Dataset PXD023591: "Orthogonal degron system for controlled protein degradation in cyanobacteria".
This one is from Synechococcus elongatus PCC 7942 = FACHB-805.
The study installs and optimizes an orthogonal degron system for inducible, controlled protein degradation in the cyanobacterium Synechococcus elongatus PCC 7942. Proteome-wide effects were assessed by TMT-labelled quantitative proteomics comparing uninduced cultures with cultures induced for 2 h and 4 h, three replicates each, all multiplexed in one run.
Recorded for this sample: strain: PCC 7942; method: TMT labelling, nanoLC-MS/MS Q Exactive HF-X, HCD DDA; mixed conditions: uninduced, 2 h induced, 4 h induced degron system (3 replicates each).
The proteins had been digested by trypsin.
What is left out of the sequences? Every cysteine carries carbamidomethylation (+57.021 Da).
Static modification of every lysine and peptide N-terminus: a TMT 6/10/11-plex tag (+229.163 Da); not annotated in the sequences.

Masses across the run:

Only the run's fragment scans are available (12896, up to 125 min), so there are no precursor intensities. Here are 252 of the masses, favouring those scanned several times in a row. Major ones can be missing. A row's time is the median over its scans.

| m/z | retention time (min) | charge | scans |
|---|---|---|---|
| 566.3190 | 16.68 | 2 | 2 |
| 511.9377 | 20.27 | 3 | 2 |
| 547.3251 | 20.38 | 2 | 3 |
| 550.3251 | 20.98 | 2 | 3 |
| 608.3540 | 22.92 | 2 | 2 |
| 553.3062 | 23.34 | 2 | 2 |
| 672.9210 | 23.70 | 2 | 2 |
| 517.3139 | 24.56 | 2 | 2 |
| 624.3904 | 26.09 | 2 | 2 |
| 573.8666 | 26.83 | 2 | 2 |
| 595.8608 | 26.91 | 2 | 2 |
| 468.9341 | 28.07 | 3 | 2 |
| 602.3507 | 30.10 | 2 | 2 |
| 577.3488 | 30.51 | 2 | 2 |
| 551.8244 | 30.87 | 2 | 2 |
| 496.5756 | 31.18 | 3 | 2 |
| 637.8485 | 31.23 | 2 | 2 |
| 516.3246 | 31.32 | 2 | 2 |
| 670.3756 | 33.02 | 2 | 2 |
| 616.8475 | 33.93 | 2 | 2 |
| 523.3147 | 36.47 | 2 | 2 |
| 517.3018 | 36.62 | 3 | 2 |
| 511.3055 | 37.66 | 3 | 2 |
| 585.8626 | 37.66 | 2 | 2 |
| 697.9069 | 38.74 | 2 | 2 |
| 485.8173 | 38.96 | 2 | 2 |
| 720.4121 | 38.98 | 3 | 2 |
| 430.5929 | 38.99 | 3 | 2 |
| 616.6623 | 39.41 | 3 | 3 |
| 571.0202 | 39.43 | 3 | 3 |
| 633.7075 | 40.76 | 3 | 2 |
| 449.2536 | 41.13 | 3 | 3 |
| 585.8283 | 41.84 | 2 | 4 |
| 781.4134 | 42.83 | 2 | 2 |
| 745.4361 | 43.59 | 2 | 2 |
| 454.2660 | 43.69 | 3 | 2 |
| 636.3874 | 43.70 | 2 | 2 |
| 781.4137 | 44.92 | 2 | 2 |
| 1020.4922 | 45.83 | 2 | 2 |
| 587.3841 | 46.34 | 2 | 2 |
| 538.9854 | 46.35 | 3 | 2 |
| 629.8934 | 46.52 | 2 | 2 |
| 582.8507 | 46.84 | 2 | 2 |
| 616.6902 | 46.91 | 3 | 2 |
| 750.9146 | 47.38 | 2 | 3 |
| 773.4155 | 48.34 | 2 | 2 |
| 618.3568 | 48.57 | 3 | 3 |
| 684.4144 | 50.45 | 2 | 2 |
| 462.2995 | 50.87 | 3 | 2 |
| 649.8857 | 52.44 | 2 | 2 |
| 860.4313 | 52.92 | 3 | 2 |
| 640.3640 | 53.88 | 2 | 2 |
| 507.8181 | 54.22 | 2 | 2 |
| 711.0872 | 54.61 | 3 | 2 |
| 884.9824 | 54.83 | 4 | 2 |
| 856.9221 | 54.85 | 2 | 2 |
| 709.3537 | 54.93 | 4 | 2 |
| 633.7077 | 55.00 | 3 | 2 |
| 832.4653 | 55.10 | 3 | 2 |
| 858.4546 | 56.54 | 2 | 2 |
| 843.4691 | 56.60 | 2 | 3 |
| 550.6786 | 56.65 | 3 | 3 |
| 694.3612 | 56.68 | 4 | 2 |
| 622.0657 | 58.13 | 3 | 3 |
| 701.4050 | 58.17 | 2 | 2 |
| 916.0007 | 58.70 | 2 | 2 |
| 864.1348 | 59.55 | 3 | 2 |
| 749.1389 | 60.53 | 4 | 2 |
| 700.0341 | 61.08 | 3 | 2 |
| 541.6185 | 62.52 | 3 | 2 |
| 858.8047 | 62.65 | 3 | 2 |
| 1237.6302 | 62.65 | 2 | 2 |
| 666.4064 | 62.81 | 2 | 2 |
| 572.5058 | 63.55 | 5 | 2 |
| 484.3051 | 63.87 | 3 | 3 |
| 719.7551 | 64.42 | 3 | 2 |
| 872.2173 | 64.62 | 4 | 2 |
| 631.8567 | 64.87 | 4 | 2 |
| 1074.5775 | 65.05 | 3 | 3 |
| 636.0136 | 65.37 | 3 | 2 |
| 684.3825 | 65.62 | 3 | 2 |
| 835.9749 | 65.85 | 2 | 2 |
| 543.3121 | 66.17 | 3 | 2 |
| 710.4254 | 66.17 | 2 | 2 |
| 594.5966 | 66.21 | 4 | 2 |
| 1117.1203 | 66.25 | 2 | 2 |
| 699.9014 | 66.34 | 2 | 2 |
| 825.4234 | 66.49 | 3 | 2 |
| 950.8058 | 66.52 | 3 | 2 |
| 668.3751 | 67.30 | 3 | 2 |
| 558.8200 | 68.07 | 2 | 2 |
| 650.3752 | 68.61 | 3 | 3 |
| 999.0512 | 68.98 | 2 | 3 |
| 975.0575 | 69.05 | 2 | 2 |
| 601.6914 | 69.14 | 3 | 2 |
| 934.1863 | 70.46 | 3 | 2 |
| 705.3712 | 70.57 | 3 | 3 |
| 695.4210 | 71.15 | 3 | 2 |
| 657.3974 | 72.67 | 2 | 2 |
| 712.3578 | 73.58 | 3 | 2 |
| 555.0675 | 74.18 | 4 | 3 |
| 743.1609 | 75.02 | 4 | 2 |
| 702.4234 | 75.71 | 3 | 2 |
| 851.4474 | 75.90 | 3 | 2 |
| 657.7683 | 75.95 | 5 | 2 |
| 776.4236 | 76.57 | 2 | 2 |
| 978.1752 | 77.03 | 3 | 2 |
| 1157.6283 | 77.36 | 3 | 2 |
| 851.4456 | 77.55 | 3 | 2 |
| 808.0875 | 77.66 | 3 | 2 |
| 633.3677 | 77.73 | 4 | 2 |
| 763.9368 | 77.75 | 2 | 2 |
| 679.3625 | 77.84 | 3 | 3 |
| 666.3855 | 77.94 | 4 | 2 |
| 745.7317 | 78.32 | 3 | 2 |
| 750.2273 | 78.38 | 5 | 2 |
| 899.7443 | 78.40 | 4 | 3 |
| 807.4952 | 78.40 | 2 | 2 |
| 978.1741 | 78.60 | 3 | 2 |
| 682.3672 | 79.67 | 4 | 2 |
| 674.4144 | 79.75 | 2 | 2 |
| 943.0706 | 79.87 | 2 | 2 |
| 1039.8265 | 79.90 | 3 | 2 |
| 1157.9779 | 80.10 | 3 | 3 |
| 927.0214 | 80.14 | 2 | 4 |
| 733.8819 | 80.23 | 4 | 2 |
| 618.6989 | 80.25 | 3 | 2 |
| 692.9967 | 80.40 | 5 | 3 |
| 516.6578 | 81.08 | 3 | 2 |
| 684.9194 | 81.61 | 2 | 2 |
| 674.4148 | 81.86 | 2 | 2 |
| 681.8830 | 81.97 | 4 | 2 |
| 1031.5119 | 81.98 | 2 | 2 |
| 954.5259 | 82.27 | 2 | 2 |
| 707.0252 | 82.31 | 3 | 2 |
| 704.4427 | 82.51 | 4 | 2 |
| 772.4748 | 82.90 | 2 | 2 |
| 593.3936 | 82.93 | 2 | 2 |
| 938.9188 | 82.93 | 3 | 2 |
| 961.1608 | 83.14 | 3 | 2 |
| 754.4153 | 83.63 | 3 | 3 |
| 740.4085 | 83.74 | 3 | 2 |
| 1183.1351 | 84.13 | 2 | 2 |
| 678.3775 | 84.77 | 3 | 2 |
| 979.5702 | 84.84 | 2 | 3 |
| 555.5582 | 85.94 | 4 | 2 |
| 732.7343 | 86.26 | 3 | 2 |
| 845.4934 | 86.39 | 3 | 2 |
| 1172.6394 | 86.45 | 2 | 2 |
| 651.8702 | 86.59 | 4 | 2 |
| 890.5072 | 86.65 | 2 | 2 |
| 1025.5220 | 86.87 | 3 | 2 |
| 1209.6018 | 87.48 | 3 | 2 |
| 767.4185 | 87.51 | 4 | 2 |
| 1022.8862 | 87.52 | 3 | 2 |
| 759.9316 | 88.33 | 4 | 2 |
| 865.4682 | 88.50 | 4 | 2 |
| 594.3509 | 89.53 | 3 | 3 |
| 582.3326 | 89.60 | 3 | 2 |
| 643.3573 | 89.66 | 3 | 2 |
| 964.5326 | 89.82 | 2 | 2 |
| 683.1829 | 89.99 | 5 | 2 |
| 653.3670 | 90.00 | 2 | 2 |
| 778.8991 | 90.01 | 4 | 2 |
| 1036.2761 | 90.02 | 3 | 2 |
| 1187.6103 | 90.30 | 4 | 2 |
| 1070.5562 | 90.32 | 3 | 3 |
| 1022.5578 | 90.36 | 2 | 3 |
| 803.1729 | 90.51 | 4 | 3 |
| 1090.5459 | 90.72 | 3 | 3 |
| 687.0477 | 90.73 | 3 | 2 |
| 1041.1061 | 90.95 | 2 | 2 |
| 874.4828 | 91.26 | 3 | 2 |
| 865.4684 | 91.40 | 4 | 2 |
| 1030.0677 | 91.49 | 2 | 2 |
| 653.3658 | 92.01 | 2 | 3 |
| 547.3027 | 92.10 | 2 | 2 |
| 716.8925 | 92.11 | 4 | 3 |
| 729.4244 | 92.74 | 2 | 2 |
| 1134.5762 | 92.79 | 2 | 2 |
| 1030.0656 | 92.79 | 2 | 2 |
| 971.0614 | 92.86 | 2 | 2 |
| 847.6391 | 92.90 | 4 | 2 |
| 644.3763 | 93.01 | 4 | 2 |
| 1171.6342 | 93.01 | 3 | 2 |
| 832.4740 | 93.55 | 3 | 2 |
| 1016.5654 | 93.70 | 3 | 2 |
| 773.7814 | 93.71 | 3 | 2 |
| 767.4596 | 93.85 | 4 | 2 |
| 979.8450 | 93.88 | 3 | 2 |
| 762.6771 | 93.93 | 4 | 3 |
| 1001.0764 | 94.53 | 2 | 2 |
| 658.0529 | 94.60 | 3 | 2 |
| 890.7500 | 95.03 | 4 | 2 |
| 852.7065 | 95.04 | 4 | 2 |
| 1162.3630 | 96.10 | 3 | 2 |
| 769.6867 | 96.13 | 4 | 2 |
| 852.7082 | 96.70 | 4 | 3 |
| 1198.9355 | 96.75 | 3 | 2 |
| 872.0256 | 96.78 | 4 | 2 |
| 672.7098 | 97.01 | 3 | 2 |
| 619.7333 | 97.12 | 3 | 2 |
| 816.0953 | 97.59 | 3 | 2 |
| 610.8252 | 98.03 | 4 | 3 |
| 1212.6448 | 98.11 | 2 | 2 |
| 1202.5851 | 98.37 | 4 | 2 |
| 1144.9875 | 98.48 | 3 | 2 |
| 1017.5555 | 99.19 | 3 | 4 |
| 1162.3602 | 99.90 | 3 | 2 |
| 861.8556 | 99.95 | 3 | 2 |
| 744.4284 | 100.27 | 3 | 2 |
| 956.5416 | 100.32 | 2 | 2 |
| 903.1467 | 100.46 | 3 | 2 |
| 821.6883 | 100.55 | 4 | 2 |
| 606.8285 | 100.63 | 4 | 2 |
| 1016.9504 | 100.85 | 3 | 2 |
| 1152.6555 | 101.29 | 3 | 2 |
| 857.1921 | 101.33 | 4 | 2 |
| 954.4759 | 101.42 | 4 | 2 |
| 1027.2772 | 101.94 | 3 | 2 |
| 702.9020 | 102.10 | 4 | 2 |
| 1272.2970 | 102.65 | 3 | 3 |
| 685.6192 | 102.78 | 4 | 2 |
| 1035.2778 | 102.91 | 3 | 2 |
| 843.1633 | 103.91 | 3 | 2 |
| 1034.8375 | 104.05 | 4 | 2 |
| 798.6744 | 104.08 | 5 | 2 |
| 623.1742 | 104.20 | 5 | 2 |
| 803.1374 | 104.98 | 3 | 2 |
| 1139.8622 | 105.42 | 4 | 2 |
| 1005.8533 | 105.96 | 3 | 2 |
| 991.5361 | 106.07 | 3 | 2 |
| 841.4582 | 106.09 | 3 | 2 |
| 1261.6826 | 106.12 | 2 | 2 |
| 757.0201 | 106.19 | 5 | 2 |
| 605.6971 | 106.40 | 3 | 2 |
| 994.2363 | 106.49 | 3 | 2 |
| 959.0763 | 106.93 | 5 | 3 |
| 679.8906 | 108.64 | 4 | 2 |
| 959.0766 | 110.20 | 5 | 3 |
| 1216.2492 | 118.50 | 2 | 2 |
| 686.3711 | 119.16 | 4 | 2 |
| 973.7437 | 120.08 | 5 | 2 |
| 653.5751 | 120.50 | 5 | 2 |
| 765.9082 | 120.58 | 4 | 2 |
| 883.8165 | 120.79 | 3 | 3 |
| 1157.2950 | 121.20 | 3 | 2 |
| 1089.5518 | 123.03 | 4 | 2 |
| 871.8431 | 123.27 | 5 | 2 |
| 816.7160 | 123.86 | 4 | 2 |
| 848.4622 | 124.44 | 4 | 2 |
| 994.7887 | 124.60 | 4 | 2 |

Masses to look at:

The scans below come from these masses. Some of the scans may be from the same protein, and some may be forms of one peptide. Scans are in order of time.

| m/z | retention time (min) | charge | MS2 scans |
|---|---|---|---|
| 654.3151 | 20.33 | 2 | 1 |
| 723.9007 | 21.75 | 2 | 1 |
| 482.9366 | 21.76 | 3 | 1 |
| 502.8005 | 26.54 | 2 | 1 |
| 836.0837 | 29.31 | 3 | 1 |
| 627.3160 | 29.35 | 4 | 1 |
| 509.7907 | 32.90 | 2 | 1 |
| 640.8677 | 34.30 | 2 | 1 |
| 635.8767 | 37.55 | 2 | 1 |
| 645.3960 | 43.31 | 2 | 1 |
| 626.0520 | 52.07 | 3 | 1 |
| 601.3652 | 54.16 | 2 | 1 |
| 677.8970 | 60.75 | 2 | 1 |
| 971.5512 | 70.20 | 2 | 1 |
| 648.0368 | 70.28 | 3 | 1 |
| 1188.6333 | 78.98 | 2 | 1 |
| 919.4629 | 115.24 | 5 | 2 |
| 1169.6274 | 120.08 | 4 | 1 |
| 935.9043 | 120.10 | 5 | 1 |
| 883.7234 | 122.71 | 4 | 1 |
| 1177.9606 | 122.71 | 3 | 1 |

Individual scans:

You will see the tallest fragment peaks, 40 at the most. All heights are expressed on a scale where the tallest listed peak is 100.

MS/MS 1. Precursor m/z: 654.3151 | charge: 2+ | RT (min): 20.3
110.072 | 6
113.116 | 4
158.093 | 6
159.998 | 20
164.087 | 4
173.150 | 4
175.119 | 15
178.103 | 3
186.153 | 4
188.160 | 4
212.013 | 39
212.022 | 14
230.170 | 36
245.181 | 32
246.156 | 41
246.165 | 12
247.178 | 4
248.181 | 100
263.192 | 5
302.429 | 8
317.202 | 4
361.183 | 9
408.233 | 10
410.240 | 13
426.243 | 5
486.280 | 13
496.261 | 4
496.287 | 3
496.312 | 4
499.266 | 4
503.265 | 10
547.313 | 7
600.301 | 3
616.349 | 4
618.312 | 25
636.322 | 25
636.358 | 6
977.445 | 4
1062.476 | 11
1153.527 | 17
Peak assignments: 175.12 -> y1 +R, 246.16 -> y2 +A, 361.18 -> y3 +D, 317.20 -> b1 +S, 503.27 -> b3 +GE, 616.35 -> b4 +I, 1062.48 -> b8, 158.09 -> y1-NH3, 230.17 -> cleaved tag
Sequences that fit:
1) SGEISEDDAR, high, 99%

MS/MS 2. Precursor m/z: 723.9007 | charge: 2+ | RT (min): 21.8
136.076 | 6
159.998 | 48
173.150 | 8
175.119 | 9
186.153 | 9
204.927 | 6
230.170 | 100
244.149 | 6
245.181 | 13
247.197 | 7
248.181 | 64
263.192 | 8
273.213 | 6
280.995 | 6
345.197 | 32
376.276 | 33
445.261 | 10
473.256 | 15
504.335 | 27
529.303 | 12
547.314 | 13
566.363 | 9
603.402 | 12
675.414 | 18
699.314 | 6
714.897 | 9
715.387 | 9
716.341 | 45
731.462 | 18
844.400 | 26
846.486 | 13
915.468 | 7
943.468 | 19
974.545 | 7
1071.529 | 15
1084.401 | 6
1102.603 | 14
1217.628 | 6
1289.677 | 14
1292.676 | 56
Peak assignments: 376.28 -> y1 +K, 504.34 -> y2 +Q, 603.40 -> y3 +V, 731.46 -> y4 +Q, 846.49 -> y5 +D, 974.55 -> y6 +Q, 1102.60 -> y7 +Q, 345.20 -> b1 +D, 473.26 -> b2 +Q, 716.34 -> b4 +QD, 844.40 -> b5 +Q, 943.47 -> b6 +V, 1071.53 -> b7 +Q, 699.31 -> b4-NH3, 445.26 -> a2, 915.47 -> a6, 714.90 -> precursor-H2O++, 715.39 -> precursor-NH3++, 230.17 -> cleaved tag
Sequences that fit:
1) DQQDQVQK, high, 99%

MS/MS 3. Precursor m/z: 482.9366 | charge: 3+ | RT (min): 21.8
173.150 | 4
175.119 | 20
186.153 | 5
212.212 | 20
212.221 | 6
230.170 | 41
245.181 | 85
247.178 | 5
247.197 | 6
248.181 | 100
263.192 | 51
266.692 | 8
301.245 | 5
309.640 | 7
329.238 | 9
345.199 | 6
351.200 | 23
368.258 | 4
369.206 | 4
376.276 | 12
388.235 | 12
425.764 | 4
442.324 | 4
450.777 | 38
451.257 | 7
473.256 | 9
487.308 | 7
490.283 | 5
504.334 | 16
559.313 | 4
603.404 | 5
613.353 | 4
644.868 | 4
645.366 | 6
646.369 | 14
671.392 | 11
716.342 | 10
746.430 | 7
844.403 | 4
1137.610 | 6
The same neutral mass as scan 2, in a different charge state and at about the same time. Shared peaks include scan 2's b1, b2, b4, b5, y1, y2 and y3.
Peak assignments: 376.28 -> y1 +K, 504.33 -> y2 +Q, 603.40 -> y3 +V, 345.20 -> b1 +D, 473.26 -> b2 +Q, 716.34 -> b4 +QD, 844.40 -> b5 +Q, 487.31 -> y2-NH3, 230.17 -> cleaved tag
Sequences that fit:
1) DQQDQVQK, fairly high, 90%

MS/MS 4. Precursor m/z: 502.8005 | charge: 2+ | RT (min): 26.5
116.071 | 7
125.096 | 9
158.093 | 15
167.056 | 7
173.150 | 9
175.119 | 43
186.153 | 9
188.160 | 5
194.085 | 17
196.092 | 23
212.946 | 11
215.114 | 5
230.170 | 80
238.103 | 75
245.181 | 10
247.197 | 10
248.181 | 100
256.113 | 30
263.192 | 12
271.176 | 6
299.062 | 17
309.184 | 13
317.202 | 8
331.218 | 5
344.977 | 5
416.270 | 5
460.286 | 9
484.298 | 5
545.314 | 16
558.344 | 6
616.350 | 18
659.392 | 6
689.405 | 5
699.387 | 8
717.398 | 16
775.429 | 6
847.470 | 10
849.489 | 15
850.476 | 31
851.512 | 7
Peak assignments: 175.12 -> y1 +R, 460.29 -> y4 +ATL, 317.20 -> b1 +S, 416.27 -> b2 +V, 545.31 -> b3 +E, 616.35 -> b4 +A, 717.40 -> b5 +T, 158.09 -> y1-NH3, 271.18 -> y2-NH3, 699.39 -> b5-H2O, 689.41 -> a5, 230.17 -> cleaved tag
Sequences that fit:
1) SVEATLR, high, 99%

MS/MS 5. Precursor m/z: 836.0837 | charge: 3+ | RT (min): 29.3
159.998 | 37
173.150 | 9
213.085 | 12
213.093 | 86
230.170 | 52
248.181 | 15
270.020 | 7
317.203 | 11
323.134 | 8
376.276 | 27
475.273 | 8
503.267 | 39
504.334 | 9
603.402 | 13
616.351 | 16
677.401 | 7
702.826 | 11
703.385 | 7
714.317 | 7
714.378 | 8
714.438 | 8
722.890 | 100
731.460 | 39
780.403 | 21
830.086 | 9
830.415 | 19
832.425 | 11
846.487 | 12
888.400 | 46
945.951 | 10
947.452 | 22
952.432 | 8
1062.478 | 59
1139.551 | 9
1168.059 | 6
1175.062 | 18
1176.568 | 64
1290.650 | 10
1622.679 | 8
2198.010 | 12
Relative to scan 3, this peptide measures about 1059.44 Da heavier. The peaks in common include scan 3's y1, y2 and y3.
Peak assignments: 376.28 -> y1 +K, 504.33 -> y2 +Q, 603.40 -> y3 +V, 731.46 -> y4 +Q, 846.49 -> y5 +D, 722.89 -> y10++, 780.40 -> y11++ +D, 945.95 -> y14++ +SED, 317.20 -> b1 +S, 503.27 -> b3 +GE, 616.35 -> b4 +I, 703.39 -> b5 +S, 832.43 -> b6 +E, 947.45 -> b7 +D, 1062.48 -> b8 +D, 702.83 -> b11++ +ARD, 888.40 -> b14++ +QQD, 952.43 -> b15++ +Q, 714.44 -> y4-NH3, 714.38 -> y10-NH3++, 475.27 -> a3, 830.09 -> precursor-H2O+++, 830.42 -> precursor-NH3+++, 230.17 -> cleaved tag
Sequences that fit:
1) SGEISEDDARDQQDQVQK, high, 99%

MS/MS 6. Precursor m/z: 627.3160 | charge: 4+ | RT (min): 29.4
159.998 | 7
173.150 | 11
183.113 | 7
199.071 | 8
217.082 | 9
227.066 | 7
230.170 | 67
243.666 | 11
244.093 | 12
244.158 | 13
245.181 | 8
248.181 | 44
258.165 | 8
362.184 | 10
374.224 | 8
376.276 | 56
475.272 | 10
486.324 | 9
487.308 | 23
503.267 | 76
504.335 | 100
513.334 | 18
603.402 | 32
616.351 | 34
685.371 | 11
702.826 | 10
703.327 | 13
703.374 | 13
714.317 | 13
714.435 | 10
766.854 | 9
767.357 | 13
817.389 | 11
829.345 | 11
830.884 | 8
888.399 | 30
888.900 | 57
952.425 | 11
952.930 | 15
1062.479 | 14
Same neutral mass as scan 5, at another charge and at about the same time. Shared peaks include that scan's b4, b8, b11++, b14++, b15++, y1, y2 and y3.
Peak assignments: 376.28 -> y1 +K, 504.34 -> y2 +Q, 603.40 -> y3 +V, 374.22 -> b2 +SG, 503.27 -> b3 +E, 616.35 -> b4 +I, 1062.48 -> b8, 702.83 -> b11++ +ARD, 766.85 -> b12++ +Q, 830.88 -> b13++ +Q, 888.40 -> b14++ +D, 952.43 -> b15++ +Q, 486.32 -> y2-H2O, 487.31 -> y2-NH3, 244.16 -> y2-NH3++, 714.44 -> y4-NH3, 685.37 -> b5-H2O, 475.27 -> a3, 199.07 -> int(SE-H2O), 217.08 -> int(SE), 244.09 -> int(DQ), 230.17 -> cleaved tag, 703.33 -> b11++ M+1, 767.36 -> b12++ M+1, 888.90 -> b14++ M+1, 952.93 -> b15++ M+1
Sequences that fit:
1) SGEISEDDARDQQDQVQK, high, 99%

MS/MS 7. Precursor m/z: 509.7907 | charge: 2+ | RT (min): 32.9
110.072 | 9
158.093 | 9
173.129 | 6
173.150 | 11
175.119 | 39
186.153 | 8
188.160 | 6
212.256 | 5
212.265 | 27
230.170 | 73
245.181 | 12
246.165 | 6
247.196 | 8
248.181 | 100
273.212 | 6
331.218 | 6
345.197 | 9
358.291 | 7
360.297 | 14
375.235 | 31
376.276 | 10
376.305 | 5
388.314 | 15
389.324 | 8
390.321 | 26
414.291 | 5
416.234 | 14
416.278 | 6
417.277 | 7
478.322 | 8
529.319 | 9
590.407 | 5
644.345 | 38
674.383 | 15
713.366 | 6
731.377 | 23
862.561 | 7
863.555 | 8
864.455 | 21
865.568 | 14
Peak assignments: 175.12 -> y1 +R, 375.24 -> y3 +SI, 674.38 -> y6 +AID, 345.20 -> b1 +D, 416.23 -> b2 +A, 529.32 -> b3 +I, 644.35 -> b4 +D, 731.38 -> b5 +S, 158.09 -> y1-NH3, 713.37 -> b5-H2O, 230.17 -> cleaved tag
Sequences that fit:
1) DAIDSIR, high, 99%

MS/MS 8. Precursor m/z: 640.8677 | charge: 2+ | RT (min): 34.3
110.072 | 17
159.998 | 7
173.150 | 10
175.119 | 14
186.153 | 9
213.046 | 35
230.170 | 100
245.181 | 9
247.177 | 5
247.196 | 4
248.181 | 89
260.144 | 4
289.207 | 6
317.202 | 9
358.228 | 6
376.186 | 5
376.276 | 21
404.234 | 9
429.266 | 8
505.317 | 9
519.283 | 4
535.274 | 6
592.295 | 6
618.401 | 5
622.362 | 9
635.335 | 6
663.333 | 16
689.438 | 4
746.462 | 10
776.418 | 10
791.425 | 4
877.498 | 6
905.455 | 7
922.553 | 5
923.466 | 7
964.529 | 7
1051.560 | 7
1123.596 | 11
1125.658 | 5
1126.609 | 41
Peak assignments: 376.28 -> y1 +K, 505.32 -> y2 +E, 618.40 -> y3 +I, 689.44 -> y4 +A, 746.46 -> y5 +G, 877.50 -> y6 +M, 964.53 -> y7 +S, 317.20 -> b1 +S, 404.23 -> b2 +S, 535.27 -> b3 +M, 592.30 -> b4 +G, 663.33 -> b5 +A, 776.42 -> b6 +I, 905.46 -> b7 +E, 289.21 -> a1, 635.34 -> a5, 230.17 -> cleaved tag
Sequences that fit:
1) SSMGAIEK, high, 99%

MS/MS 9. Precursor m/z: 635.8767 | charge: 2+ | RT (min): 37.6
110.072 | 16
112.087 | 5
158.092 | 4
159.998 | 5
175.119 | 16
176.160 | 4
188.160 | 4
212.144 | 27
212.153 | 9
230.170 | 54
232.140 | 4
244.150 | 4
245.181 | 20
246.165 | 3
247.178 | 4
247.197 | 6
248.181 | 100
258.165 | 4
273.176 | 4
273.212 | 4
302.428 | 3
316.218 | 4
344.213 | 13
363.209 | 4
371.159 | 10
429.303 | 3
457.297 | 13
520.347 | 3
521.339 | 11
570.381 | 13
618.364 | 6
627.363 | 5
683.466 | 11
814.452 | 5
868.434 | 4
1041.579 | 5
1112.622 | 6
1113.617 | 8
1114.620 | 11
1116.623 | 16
Peak assignments: 175.12 -> y1 +R, 232.14 -> y2 +G, 814.45 -> y7, 344.21 -> b1 +N, 457.30 -> b2 +L, 570.38 -> b3 +L, 683.47 -> b4 +L, 158.09 -> y1-NH3, 316.22 -> a1, 429.30 -> a2, 627.36 -> precursor-NH3++, 112.09 -> imm R-NH3, 230.17 -> cleaved tag
Sequences that fit:
1) NLLLNNQGR, high, 99%

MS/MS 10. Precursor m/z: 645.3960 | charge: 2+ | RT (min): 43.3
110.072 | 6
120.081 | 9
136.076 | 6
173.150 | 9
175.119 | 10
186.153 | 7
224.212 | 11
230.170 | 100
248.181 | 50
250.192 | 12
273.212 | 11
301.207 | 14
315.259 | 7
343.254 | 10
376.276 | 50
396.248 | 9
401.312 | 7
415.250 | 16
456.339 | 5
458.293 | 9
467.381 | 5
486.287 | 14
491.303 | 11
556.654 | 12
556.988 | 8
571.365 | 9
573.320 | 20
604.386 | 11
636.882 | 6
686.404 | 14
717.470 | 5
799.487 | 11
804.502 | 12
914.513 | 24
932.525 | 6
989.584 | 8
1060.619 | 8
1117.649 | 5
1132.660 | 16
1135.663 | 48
Peak assignments: 376.28 -> y1 +K, 491.30 -> y2 +D, 604.39 -> y3 +L, 717.47 -> y4 +L, 804.50 -> y5 +S, 989.58 -> y7 +NA, 301.21 -> b1 +A, 415.25 -> b2 +N, 486.29 -> b3 +A, 573.32 -> b4 +S, 686.40 -> b5 +L, 799.49 -> b6 +L, 914.51 -> b7 +D, 273.21 -> a1, 458.29 -> a3, 636.88 -> precursor-NH3++, 230.17 -> cleaved tag
Sequences that fit:
1) ANASLLDK, high, 99%

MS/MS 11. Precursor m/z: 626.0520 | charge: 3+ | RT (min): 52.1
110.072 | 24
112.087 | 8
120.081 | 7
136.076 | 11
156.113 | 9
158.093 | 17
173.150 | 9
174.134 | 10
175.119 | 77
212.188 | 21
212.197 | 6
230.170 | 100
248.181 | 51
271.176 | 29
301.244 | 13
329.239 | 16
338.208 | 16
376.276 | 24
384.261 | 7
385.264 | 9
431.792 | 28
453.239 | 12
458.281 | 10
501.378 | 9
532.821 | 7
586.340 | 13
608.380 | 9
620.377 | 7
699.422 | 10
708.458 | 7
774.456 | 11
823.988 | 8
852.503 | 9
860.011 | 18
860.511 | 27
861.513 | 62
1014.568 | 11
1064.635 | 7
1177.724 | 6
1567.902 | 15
Peak assignments: 376.28 -> y1 +K, 431.79 -> y3++ +KE, 1064.64 -> y5 +SD, 532.82 -> y5++, 1177.72 -> y6 +L, 774.46 -> y9++ +EQL, 329.24 -> b1 +V, 458.28 -> b2 +E, 586.34 -> b3 +Q, 699.42 -> b4 +L, 1014.57 -> b7 +LSD, 301.24 -> a1, 620.38 -> precursor-NH3+++, 230.17 -> cleaved tag
Sequences that fit:
1) VEQLLSDKEK, high, 99%

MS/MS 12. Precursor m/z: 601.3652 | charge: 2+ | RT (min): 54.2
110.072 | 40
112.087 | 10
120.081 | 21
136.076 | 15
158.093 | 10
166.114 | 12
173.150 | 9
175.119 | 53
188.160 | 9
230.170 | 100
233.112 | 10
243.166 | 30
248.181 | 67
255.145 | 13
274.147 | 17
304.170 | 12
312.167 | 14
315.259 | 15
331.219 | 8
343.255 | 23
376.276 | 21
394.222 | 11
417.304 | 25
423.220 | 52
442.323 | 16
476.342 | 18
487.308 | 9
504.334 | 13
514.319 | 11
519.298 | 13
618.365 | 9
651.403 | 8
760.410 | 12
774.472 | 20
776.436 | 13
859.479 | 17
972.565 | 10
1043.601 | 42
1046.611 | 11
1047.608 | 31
Peak assignments: 175.12 -> y1 +R, 760.41 -> y7, 859.48 -> y8 +V, 343.26 -> b1 +L, 442.32 -> b2 +V, 774.47 -> b5 +FQG, 158.09 -> y1-NH3, 255.15 -> y2-NH3, 312.17 -> y3-NH3, 315.26 -> a1, 112.09 -> imm R-NH3, 120.08 -> imm F, 230.17 -> cleaved tag
Sequences that fit:
1) LVFQGVGPR, high, 99%

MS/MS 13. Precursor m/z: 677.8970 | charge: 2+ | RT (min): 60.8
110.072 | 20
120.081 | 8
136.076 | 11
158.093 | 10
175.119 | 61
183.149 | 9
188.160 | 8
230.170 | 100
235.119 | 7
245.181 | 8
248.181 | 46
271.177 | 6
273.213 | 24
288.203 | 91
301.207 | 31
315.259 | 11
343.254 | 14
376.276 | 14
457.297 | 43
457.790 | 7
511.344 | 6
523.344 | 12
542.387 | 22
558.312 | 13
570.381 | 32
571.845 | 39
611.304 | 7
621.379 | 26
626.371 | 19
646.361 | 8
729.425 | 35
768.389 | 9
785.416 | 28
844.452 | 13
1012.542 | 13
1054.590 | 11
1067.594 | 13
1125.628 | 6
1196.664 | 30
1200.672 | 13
Peak assignments: 175.12 -> y1 +R, 785.42 -> y7, 1012.54 -> y9 +NI, 343.25 -> b1 +L, 457.30 -> b2 +N, 570.38 -> b3 +I, 158.09 -> y1-NH3, 768.39 -> y7-NH3, 315.26 -> a1, 542.39 -> a3, 611.30 -> int(PPLTSD), 230.17 -> cleaved tag
Sequences that fit:
1) LNIPPLTSDR, fairly high, 90%

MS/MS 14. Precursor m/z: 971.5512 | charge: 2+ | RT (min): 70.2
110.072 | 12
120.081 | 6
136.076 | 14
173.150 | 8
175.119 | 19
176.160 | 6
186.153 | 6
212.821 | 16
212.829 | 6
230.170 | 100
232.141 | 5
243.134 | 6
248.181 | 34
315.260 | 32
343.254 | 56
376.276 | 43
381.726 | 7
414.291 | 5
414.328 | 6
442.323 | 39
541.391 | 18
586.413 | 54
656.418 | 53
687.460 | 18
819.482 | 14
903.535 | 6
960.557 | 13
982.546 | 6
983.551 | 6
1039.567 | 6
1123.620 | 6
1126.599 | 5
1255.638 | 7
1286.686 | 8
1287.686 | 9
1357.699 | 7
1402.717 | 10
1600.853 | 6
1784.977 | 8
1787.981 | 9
Peak assignments: 376.28 -> y1 +K, 586.41 -> y3 +PL, 687.46 -> y4 +T, 903.54 -> y6 +SE, 960.56 -> y7 +G, 1123.62 -> y8 +Y, 1286.69 -> y9 +Y, 343.25 -> b1 +I, 442.32 -> b2 +V, 541.39 -> b3 +V, 656.42 -> b4 +D, 819.48 -> b5 +Y, 982.55 -> b6 +Y, 1039.57 -> b7 +G, 1126.60 -> b8 +S, 1255.64 -> b9 +E, 315.26 -> a1, 414.33 -> a2, 136.08 -> imm Y, 230.17 -> cleaved tag, 983.55 -> b6 M+1, 1287.69 -> y9 M+1
Sequences that fit:
1) IVVDYYGSETPLK, high, 99%

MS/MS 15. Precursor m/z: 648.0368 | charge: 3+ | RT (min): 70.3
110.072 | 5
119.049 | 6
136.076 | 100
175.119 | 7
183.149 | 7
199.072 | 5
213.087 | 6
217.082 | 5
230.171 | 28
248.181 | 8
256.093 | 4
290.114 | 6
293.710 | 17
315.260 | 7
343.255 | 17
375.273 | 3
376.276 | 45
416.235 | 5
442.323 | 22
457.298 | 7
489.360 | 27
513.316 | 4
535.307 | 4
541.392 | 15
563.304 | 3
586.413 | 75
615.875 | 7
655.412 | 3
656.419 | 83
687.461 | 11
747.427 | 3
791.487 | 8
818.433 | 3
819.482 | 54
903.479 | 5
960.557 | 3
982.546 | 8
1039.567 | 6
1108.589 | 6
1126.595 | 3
The same neutral mass as scan 14, in a different charge state and at about the same time. Shared peaks include scan 14's b5, b6, b7, b8, y1, y3, y4 and y7.
Peak assignments: 376.28 -> y1 +K, 489.36 -> y2 +L, 586.41 -> y3 +P, 293.71 -> y3++, 687.46 -> y4 +T, 960.56 -> y7 +GSE, 343.26 -> b1 +I, 442.32 -> b2 +V, 541.39 -> b3 +V, 656.42 -> b4 +D, 819.48 -> b5 +Y, 982.55 -> b6 +Y, 1039.57 -> b7 +G, 1126.60 -> b8 +S, 1108.59 -> b8-H2O, 315.26 -> a1, 791.49 -> a5, 199.07 -> int(SE-H2O), 217.08 -> int(SE), 136.08 -> imm Y, 230.17 -> cleaved tag
Sequences that fit:
1) IVVDYYGSETPLK, high, 99%

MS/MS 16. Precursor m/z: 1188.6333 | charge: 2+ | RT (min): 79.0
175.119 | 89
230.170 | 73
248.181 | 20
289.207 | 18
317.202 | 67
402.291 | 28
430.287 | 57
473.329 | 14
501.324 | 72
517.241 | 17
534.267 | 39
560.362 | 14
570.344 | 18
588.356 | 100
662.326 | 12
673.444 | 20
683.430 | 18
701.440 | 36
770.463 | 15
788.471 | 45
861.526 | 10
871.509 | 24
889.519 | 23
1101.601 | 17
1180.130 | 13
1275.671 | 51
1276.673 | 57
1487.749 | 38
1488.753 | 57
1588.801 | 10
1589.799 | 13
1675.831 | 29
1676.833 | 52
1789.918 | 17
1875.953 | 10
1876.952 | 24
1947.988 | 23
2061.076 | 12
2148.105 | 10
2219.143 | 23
Peak assignments: 175.12 -> y1 +R, 534.27 -> y4 +PFD, 662.33 -> y5 +Q, 1275.67 -> y11, 1487.75 -> y13 +PD, 1588.80 -> y14 +T, 1675.83 -> y15 +S, 1875.95 -> y17 +SI, 317.20 -> b1 +S, 430.29 -> b2 +L, 501.32 -> b3 +A, 588.36 -> b4 +S, 701.44 -> b5 +I, 788.47 -> b6 +S, 889.52 -> b7 +T, 1101.60 -> b9 +PD, 517.24 -> y4-NH3, 570.34 -> b4-H2O, 683.43 -> b5-H2O, 770.46 -> b6-H2O, 871.51 -> b7-H2O, 289.21 -> a1, 402.29 -> a2, 473.33 -> a3, 560.36 -> a4, 673.44 -> a5, 861.53 -> a7, 1180.13 -> precursor-NH3++, 230.17 -> cleaved tag, 1276.67 -> y11 M+1, 1488.75 -> y13 M+1, 1589.80 -> y14 M+1, 1676.83 -> y15 M+1
Sequences that fit:
1) SLASISTPDASTLQIQPFDR, high, 99%

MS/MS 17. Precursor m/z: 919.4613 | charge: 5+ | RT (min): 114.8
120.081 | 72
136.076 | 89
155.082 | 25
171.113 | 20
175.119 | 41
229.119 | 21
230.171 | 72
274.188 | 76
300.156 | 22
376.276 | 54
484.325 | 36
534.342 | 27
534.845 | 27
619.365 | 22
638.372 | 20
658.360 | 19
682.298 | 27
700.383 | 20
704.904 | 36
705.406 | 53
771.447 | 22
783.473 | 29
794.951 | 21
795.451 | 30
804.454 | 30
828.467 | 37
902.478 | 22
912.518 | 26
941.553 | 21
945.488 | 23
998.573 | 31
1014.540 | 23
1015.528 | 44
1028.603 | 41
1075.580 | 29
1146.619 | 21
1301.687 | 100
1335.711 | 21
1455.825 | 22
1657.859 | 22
Peak assignments: 175.12 -> y1 +R, 274.19 -> y2 +V, 484.33 -> y4 +PI, 783.47 -> y7 +AVE, 912.52 -> y8 +E, 1075.58 -> y9 +Y, 1146.62 -> y10 +A, 1657.86 -> y16, 658.36 -> b4, 771.45 -> b5 +L, 828.47 -> b6 +G, 941.55 -> b7 +L, 998.57 -> b8 +G, 155.08 -> int(GP), 171.11 -> int(LG), 229.12 -> int(VE), 300.16 -> int(EAV), 120.08 -> imm F, 136.08 -> imm Y, 230.17 -> cleaved tag
Sequences that fit:
1) DLEALGLGFM[Oxidation]GMGVSGGEEGALNGPSLMPGGTQAAYEAVEPIVR, fairly high, 90%

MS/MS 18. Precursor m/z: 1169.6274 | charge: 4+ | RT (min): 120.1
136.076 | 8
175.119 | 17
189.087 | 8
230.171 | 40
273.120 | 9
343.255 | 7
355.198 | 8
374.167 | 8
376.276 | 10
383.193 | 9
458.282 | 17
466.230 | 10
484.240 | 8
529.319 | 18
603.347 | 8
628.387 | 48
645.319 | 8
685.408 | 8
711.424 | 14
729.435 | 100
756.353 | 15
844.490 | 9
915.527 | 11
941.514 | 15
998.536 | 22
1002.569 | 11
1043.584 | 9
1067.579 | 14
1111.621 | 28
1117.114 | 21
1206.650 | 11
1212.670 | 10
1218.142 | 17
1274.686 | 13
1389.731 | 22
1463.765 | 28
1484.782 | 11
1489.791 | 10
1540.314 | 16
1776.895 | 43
Peak assignments: 175.12 -> y1 +R, 603.35 -> y5, 844.49 -> y7 +LQ, 915.53 -> y8 +A, 1043.58 -> y9 +Q, 1206.65 -> y10 +Y, 1463.77 -> y12 +WA, 1776.90 -> y15 +PTD, 1067.58 -> y16++ +K, 1117.11 -> y17++ +V, 1218.14 -> y19++ +SD, 1274.69 -> y20++ +L, 343.26 -> b1 +I, 458.28 -> b2 +D, 529.32 -> b3 +A, 628.39 -> b4 +V, 729.44 -> b5 +T, 941.51 -> b7 +PD, 998.54 -> b8 +G, 1111.62 -> b9 +I, 1212.67 -> b10 +T, 1484.78 -> b13 +SGQ, 711.42 -> b5-H2O, 189.09 -> int(TS), 273.12 -> int(SGQ), 374.17 -> int(TSGQ), 383.19 -> int(PDGI), 484.24 -> int(PDGIT), 136.08 -> imm Y, 230.17 -> cleaved tag
Sequences that fit:
1) IDAVTPDGITSGQITSVNELSDVKPTDWAYQALQSLVER, high, 99%

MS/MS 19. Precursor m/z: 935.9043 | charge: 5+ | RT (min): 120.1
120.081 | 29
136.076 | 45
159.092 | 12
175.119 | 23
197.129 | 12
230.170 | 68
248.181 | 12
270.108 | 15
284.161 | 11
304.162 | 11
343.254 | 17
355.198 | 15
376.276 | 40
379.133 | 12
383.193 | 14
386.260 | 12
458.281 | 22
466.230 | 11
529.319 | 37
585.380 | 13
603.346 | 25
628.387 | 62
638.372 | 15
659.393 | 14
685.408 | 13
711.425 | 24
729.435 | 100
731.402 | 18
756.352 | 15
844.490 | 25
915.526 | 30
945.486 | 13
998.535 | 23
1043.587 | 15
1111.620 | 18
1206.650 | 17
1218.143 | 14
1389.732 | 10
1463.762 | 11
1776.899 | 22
Same neutral mass as scan 18, at another charge and at about the same time. Shared peaks include that scan's y5, y7, y8, y9, y10, y12, y15 and y19++.
Peak assignments: 175.12 -> y1 +R, 304.16 -> y2 +E, 603.35 -> y5 +SLV, 731.40 -> y6 +Q, 844.49 -> y7 +L, 915.53 -> y8 +A, 1043.59 -> y9 +Q, 1206.65 -> y10 +Y, 1463.76 -> y12 +WA, 1776.90 -> y15 +PTD, 1218.14 -> y19++, 343.25 -> b1 +I, 458.28 -> b2 +D, 529.32 -> b3 +A, 628.39 -> b4 +V, 729.44 -> b5 +T, 998.54 -> b8 +PDG, 1111.62 -> b9 +I, 711.43 -> b5-H2O, 270.11 -> int(PDG), 383.19 -> int(PDGI), 659.39 -> int(SDVK), 136.08 -> imm Y, 159.09 -> imm W, 230.17 -> cleaved tag
Sequences that fit:
1) IDAVTPDGITSGQITSVNELSDVKPTDWAYQALQSLVER, low, 55%
2) IDAVTPNGITSGQITSITELSDVKPTDWAYQALQSLVER, very low, 30%
Another sequence also explains some of the peaks.

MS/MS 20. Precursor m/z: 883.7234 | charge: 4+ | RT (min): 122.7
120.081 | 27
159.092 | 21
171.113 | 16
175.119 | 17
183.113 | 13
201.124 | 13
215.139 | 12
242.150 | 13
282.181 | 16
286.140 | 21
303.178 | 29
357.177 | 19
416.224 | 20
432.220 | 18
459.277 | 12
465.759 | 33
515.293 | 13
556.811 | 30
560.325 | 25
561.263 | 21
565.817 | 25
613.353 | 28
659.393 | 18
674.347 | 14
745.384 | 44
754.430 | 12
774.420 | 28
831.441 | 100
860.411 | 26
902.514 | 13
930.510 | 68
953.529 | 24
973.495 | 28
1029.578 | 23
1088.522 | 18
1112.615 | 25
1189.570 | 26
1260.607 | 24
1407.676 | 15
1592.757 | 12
Peak assignments: 175.12 -> y1 +R, 303.18 -> y2 +Q, 432.22 -> y3 +E, 561.26 -> y4 +E, 674.35 -> y5 +L, 745.38 -> y6 +A, 860.41 -> y7 +D, 973.50 -> y8 +L, 1088.52 -> y9 +D, 1189.57 -> y10 +T, 1260.61 -> y11 +A, 1407.68 -> y12 +F, 1592.76 -> y14 +GQ, 459.28 -> b3 +TGA, 560.33 -> b4 +T, 659.39 -> b5 +V, 774.42 -> b6 +D, 831.44 -> b7 +G, 930.51 -> b8 +V, 1029.58 -> b9 +V, 1112.62 -> b10-H2O, 902.51 -> a8, 171.11 -> int(AV), 183.11 -> int(TV-H2O), 201.12 -> int(TV), 215.14 -> int(TL), 242.15 -> int(AVA), 286.14 -> int(VDA), 357.18 -> int(DAVA), 120.08 -> imm F
Sequences that fit:
1) TGATVDGVVTLVDAVAVAAGQFATDLDALEEQR, fairly high, 90%

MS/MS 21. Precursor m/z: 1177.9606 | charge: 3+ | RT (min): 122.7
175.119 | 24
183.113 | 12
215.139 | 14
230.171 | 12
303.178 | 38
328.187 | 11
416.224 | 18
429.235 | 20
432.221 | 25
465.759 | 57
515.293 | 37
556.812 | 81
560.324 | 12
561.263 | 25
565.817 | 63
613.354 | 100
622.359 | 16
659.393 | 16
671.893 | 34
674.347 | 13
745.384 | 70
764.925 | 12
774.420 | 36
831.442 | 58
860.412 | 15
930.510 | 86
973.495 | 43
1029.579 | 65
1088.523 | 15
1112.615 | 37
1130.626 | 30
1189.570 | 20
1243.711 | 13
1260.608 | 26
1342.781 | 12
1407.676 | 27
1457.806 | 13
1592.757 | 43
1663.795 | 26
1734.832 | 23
Same neutral mass as scan 20, at another charge and at about the same time. Recurring here: scan 20's y6, y7, y8, y9, y10, y11, y12 and y14.
Peak assignments: 175.12 -> y1 +R, 303.18 -> y2 +Q, 432.22 -> y3 +E, 561.26 -> y4 +E, 674.35 -> y5 +L, 745.38 -> y6 +A, 860.41 -> y7 +D, 973.50 -> y8 +L, 1088.52 -> y9 +D, 1189.57 -> y10 +T, 1260.61 -> y11 +A, 1407.68 -> y12 +F, 1592.76 -> y14 +GQ, 1663.80 -> y15 +A, 1734.83 -> y16 +A, 560.32 -> b4, 659.39 -> b5 +V, 774.42 -> b6 +D, 831.44 -> b7 +G, 930.51 -> b8 +V, 1029.58 -> b9 +V, 1130.63 -> b10 +T, 1243.71 -> b11 +L, 1342.78 -> b12 +V, 1457.81 -> b13 +D, 1112.62 -> b10-H2O, 215.14 -> int(TL), 328.19 -> int(LVD), 429.24 -> int(TLVD), 230.17 -> cleaved tag
Sequences that fit:
1) TGATVDGVVTLVDAVAVAAGQFATDLDALEEQR, high, 99%

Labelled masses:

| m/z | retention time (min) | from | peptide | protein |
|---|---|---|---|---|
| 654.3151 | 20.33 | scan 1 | SGEISEDDAR | frr |
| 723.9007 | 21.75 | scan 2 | DQQDQVQK | frr |
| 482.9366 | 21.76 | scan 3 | DQQDQVQK | frr |
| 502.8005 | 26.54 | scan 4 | SVEATLR | frr |
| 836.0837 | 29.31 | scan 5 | SGEISEDDARDQQDQVQK | frr |
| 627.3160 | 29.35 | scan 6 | SGEISEDDARDQQDQVQK | frr |
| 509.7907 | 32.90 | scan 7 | DAIDSIR | frr |
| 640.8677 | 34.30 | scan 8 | SSMGAIEK | frr |
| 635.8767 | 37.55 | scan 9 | NLLLNNQGR | Cobalamin synthesis protein cobW-like (Q31Q10) |
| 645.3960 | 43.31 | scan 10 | ANASLLDK | frr |
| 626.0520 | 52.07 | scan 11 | VEQLLSDKEK | frr |
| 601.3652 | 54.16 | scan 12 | LVFQGVGPR | Cobalamin synthesis protein cobW-like (Q31Q10) |
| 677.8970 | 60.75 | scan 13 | LNIPPLTSDR | frr |
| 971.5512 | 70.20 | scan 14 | IVVDYYGSETPLK | frr |
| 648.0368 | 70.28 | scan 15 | IVVDYYGSETPLK | frr |
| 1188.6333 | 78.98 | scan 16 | SLASISTPDASTLQIQPFDR | frr |
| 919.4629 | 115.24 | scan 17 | DLEALGLGFM[Oxidation]GMGVSGGEEGALNGPSLMPGGTQAAYEAVEPIVR | - |
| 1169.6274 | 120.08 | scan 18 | IDAVTPDGITSGQITSVNELSDVKPTDWAYQALQSLVER | Probable porin major outer membrane protein (Q9KHA8) |
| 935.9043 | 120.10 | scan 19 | IDAVTPDGITSGQITSVNELSDVKPTDWAYQALQSLVER (uncertain) | Probable porin major outer membrane protein (Q9KHA8), if the peptide is right |
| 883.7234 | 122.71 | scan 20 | TGATVDGVVTLVDAVAVAAGQFATDLDALEEQR | Cobalamin synthesis protein cobW-like (Q31Q10) |
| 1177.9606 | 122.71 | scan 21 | TGATVDGVVTLVDAVAVAAGQFATDLDALEEQR | Cobalamin synthesis protein cobW-like (Q31Q10) |

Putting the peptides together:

- Scans 1, 2, 3, 4, 5, 6, 7, 8, 10, 11, 13, 14, 15 and 16: 11 peptides of Ribosome-recycling factor (frr, Q31QY0). These scans cover residues 13-19, 29-77, 97-106, 131-137, 142-159 and 168-177 of its 182 residues.
- Scans 9, 12, 20 and 21: 3 peptides of Cobalamin synthesis protein cobW-like (Synpcc7942_0827, Q31Q10). These scans cover residues 23-31, 123-155 and 299-307 of its 348 residues.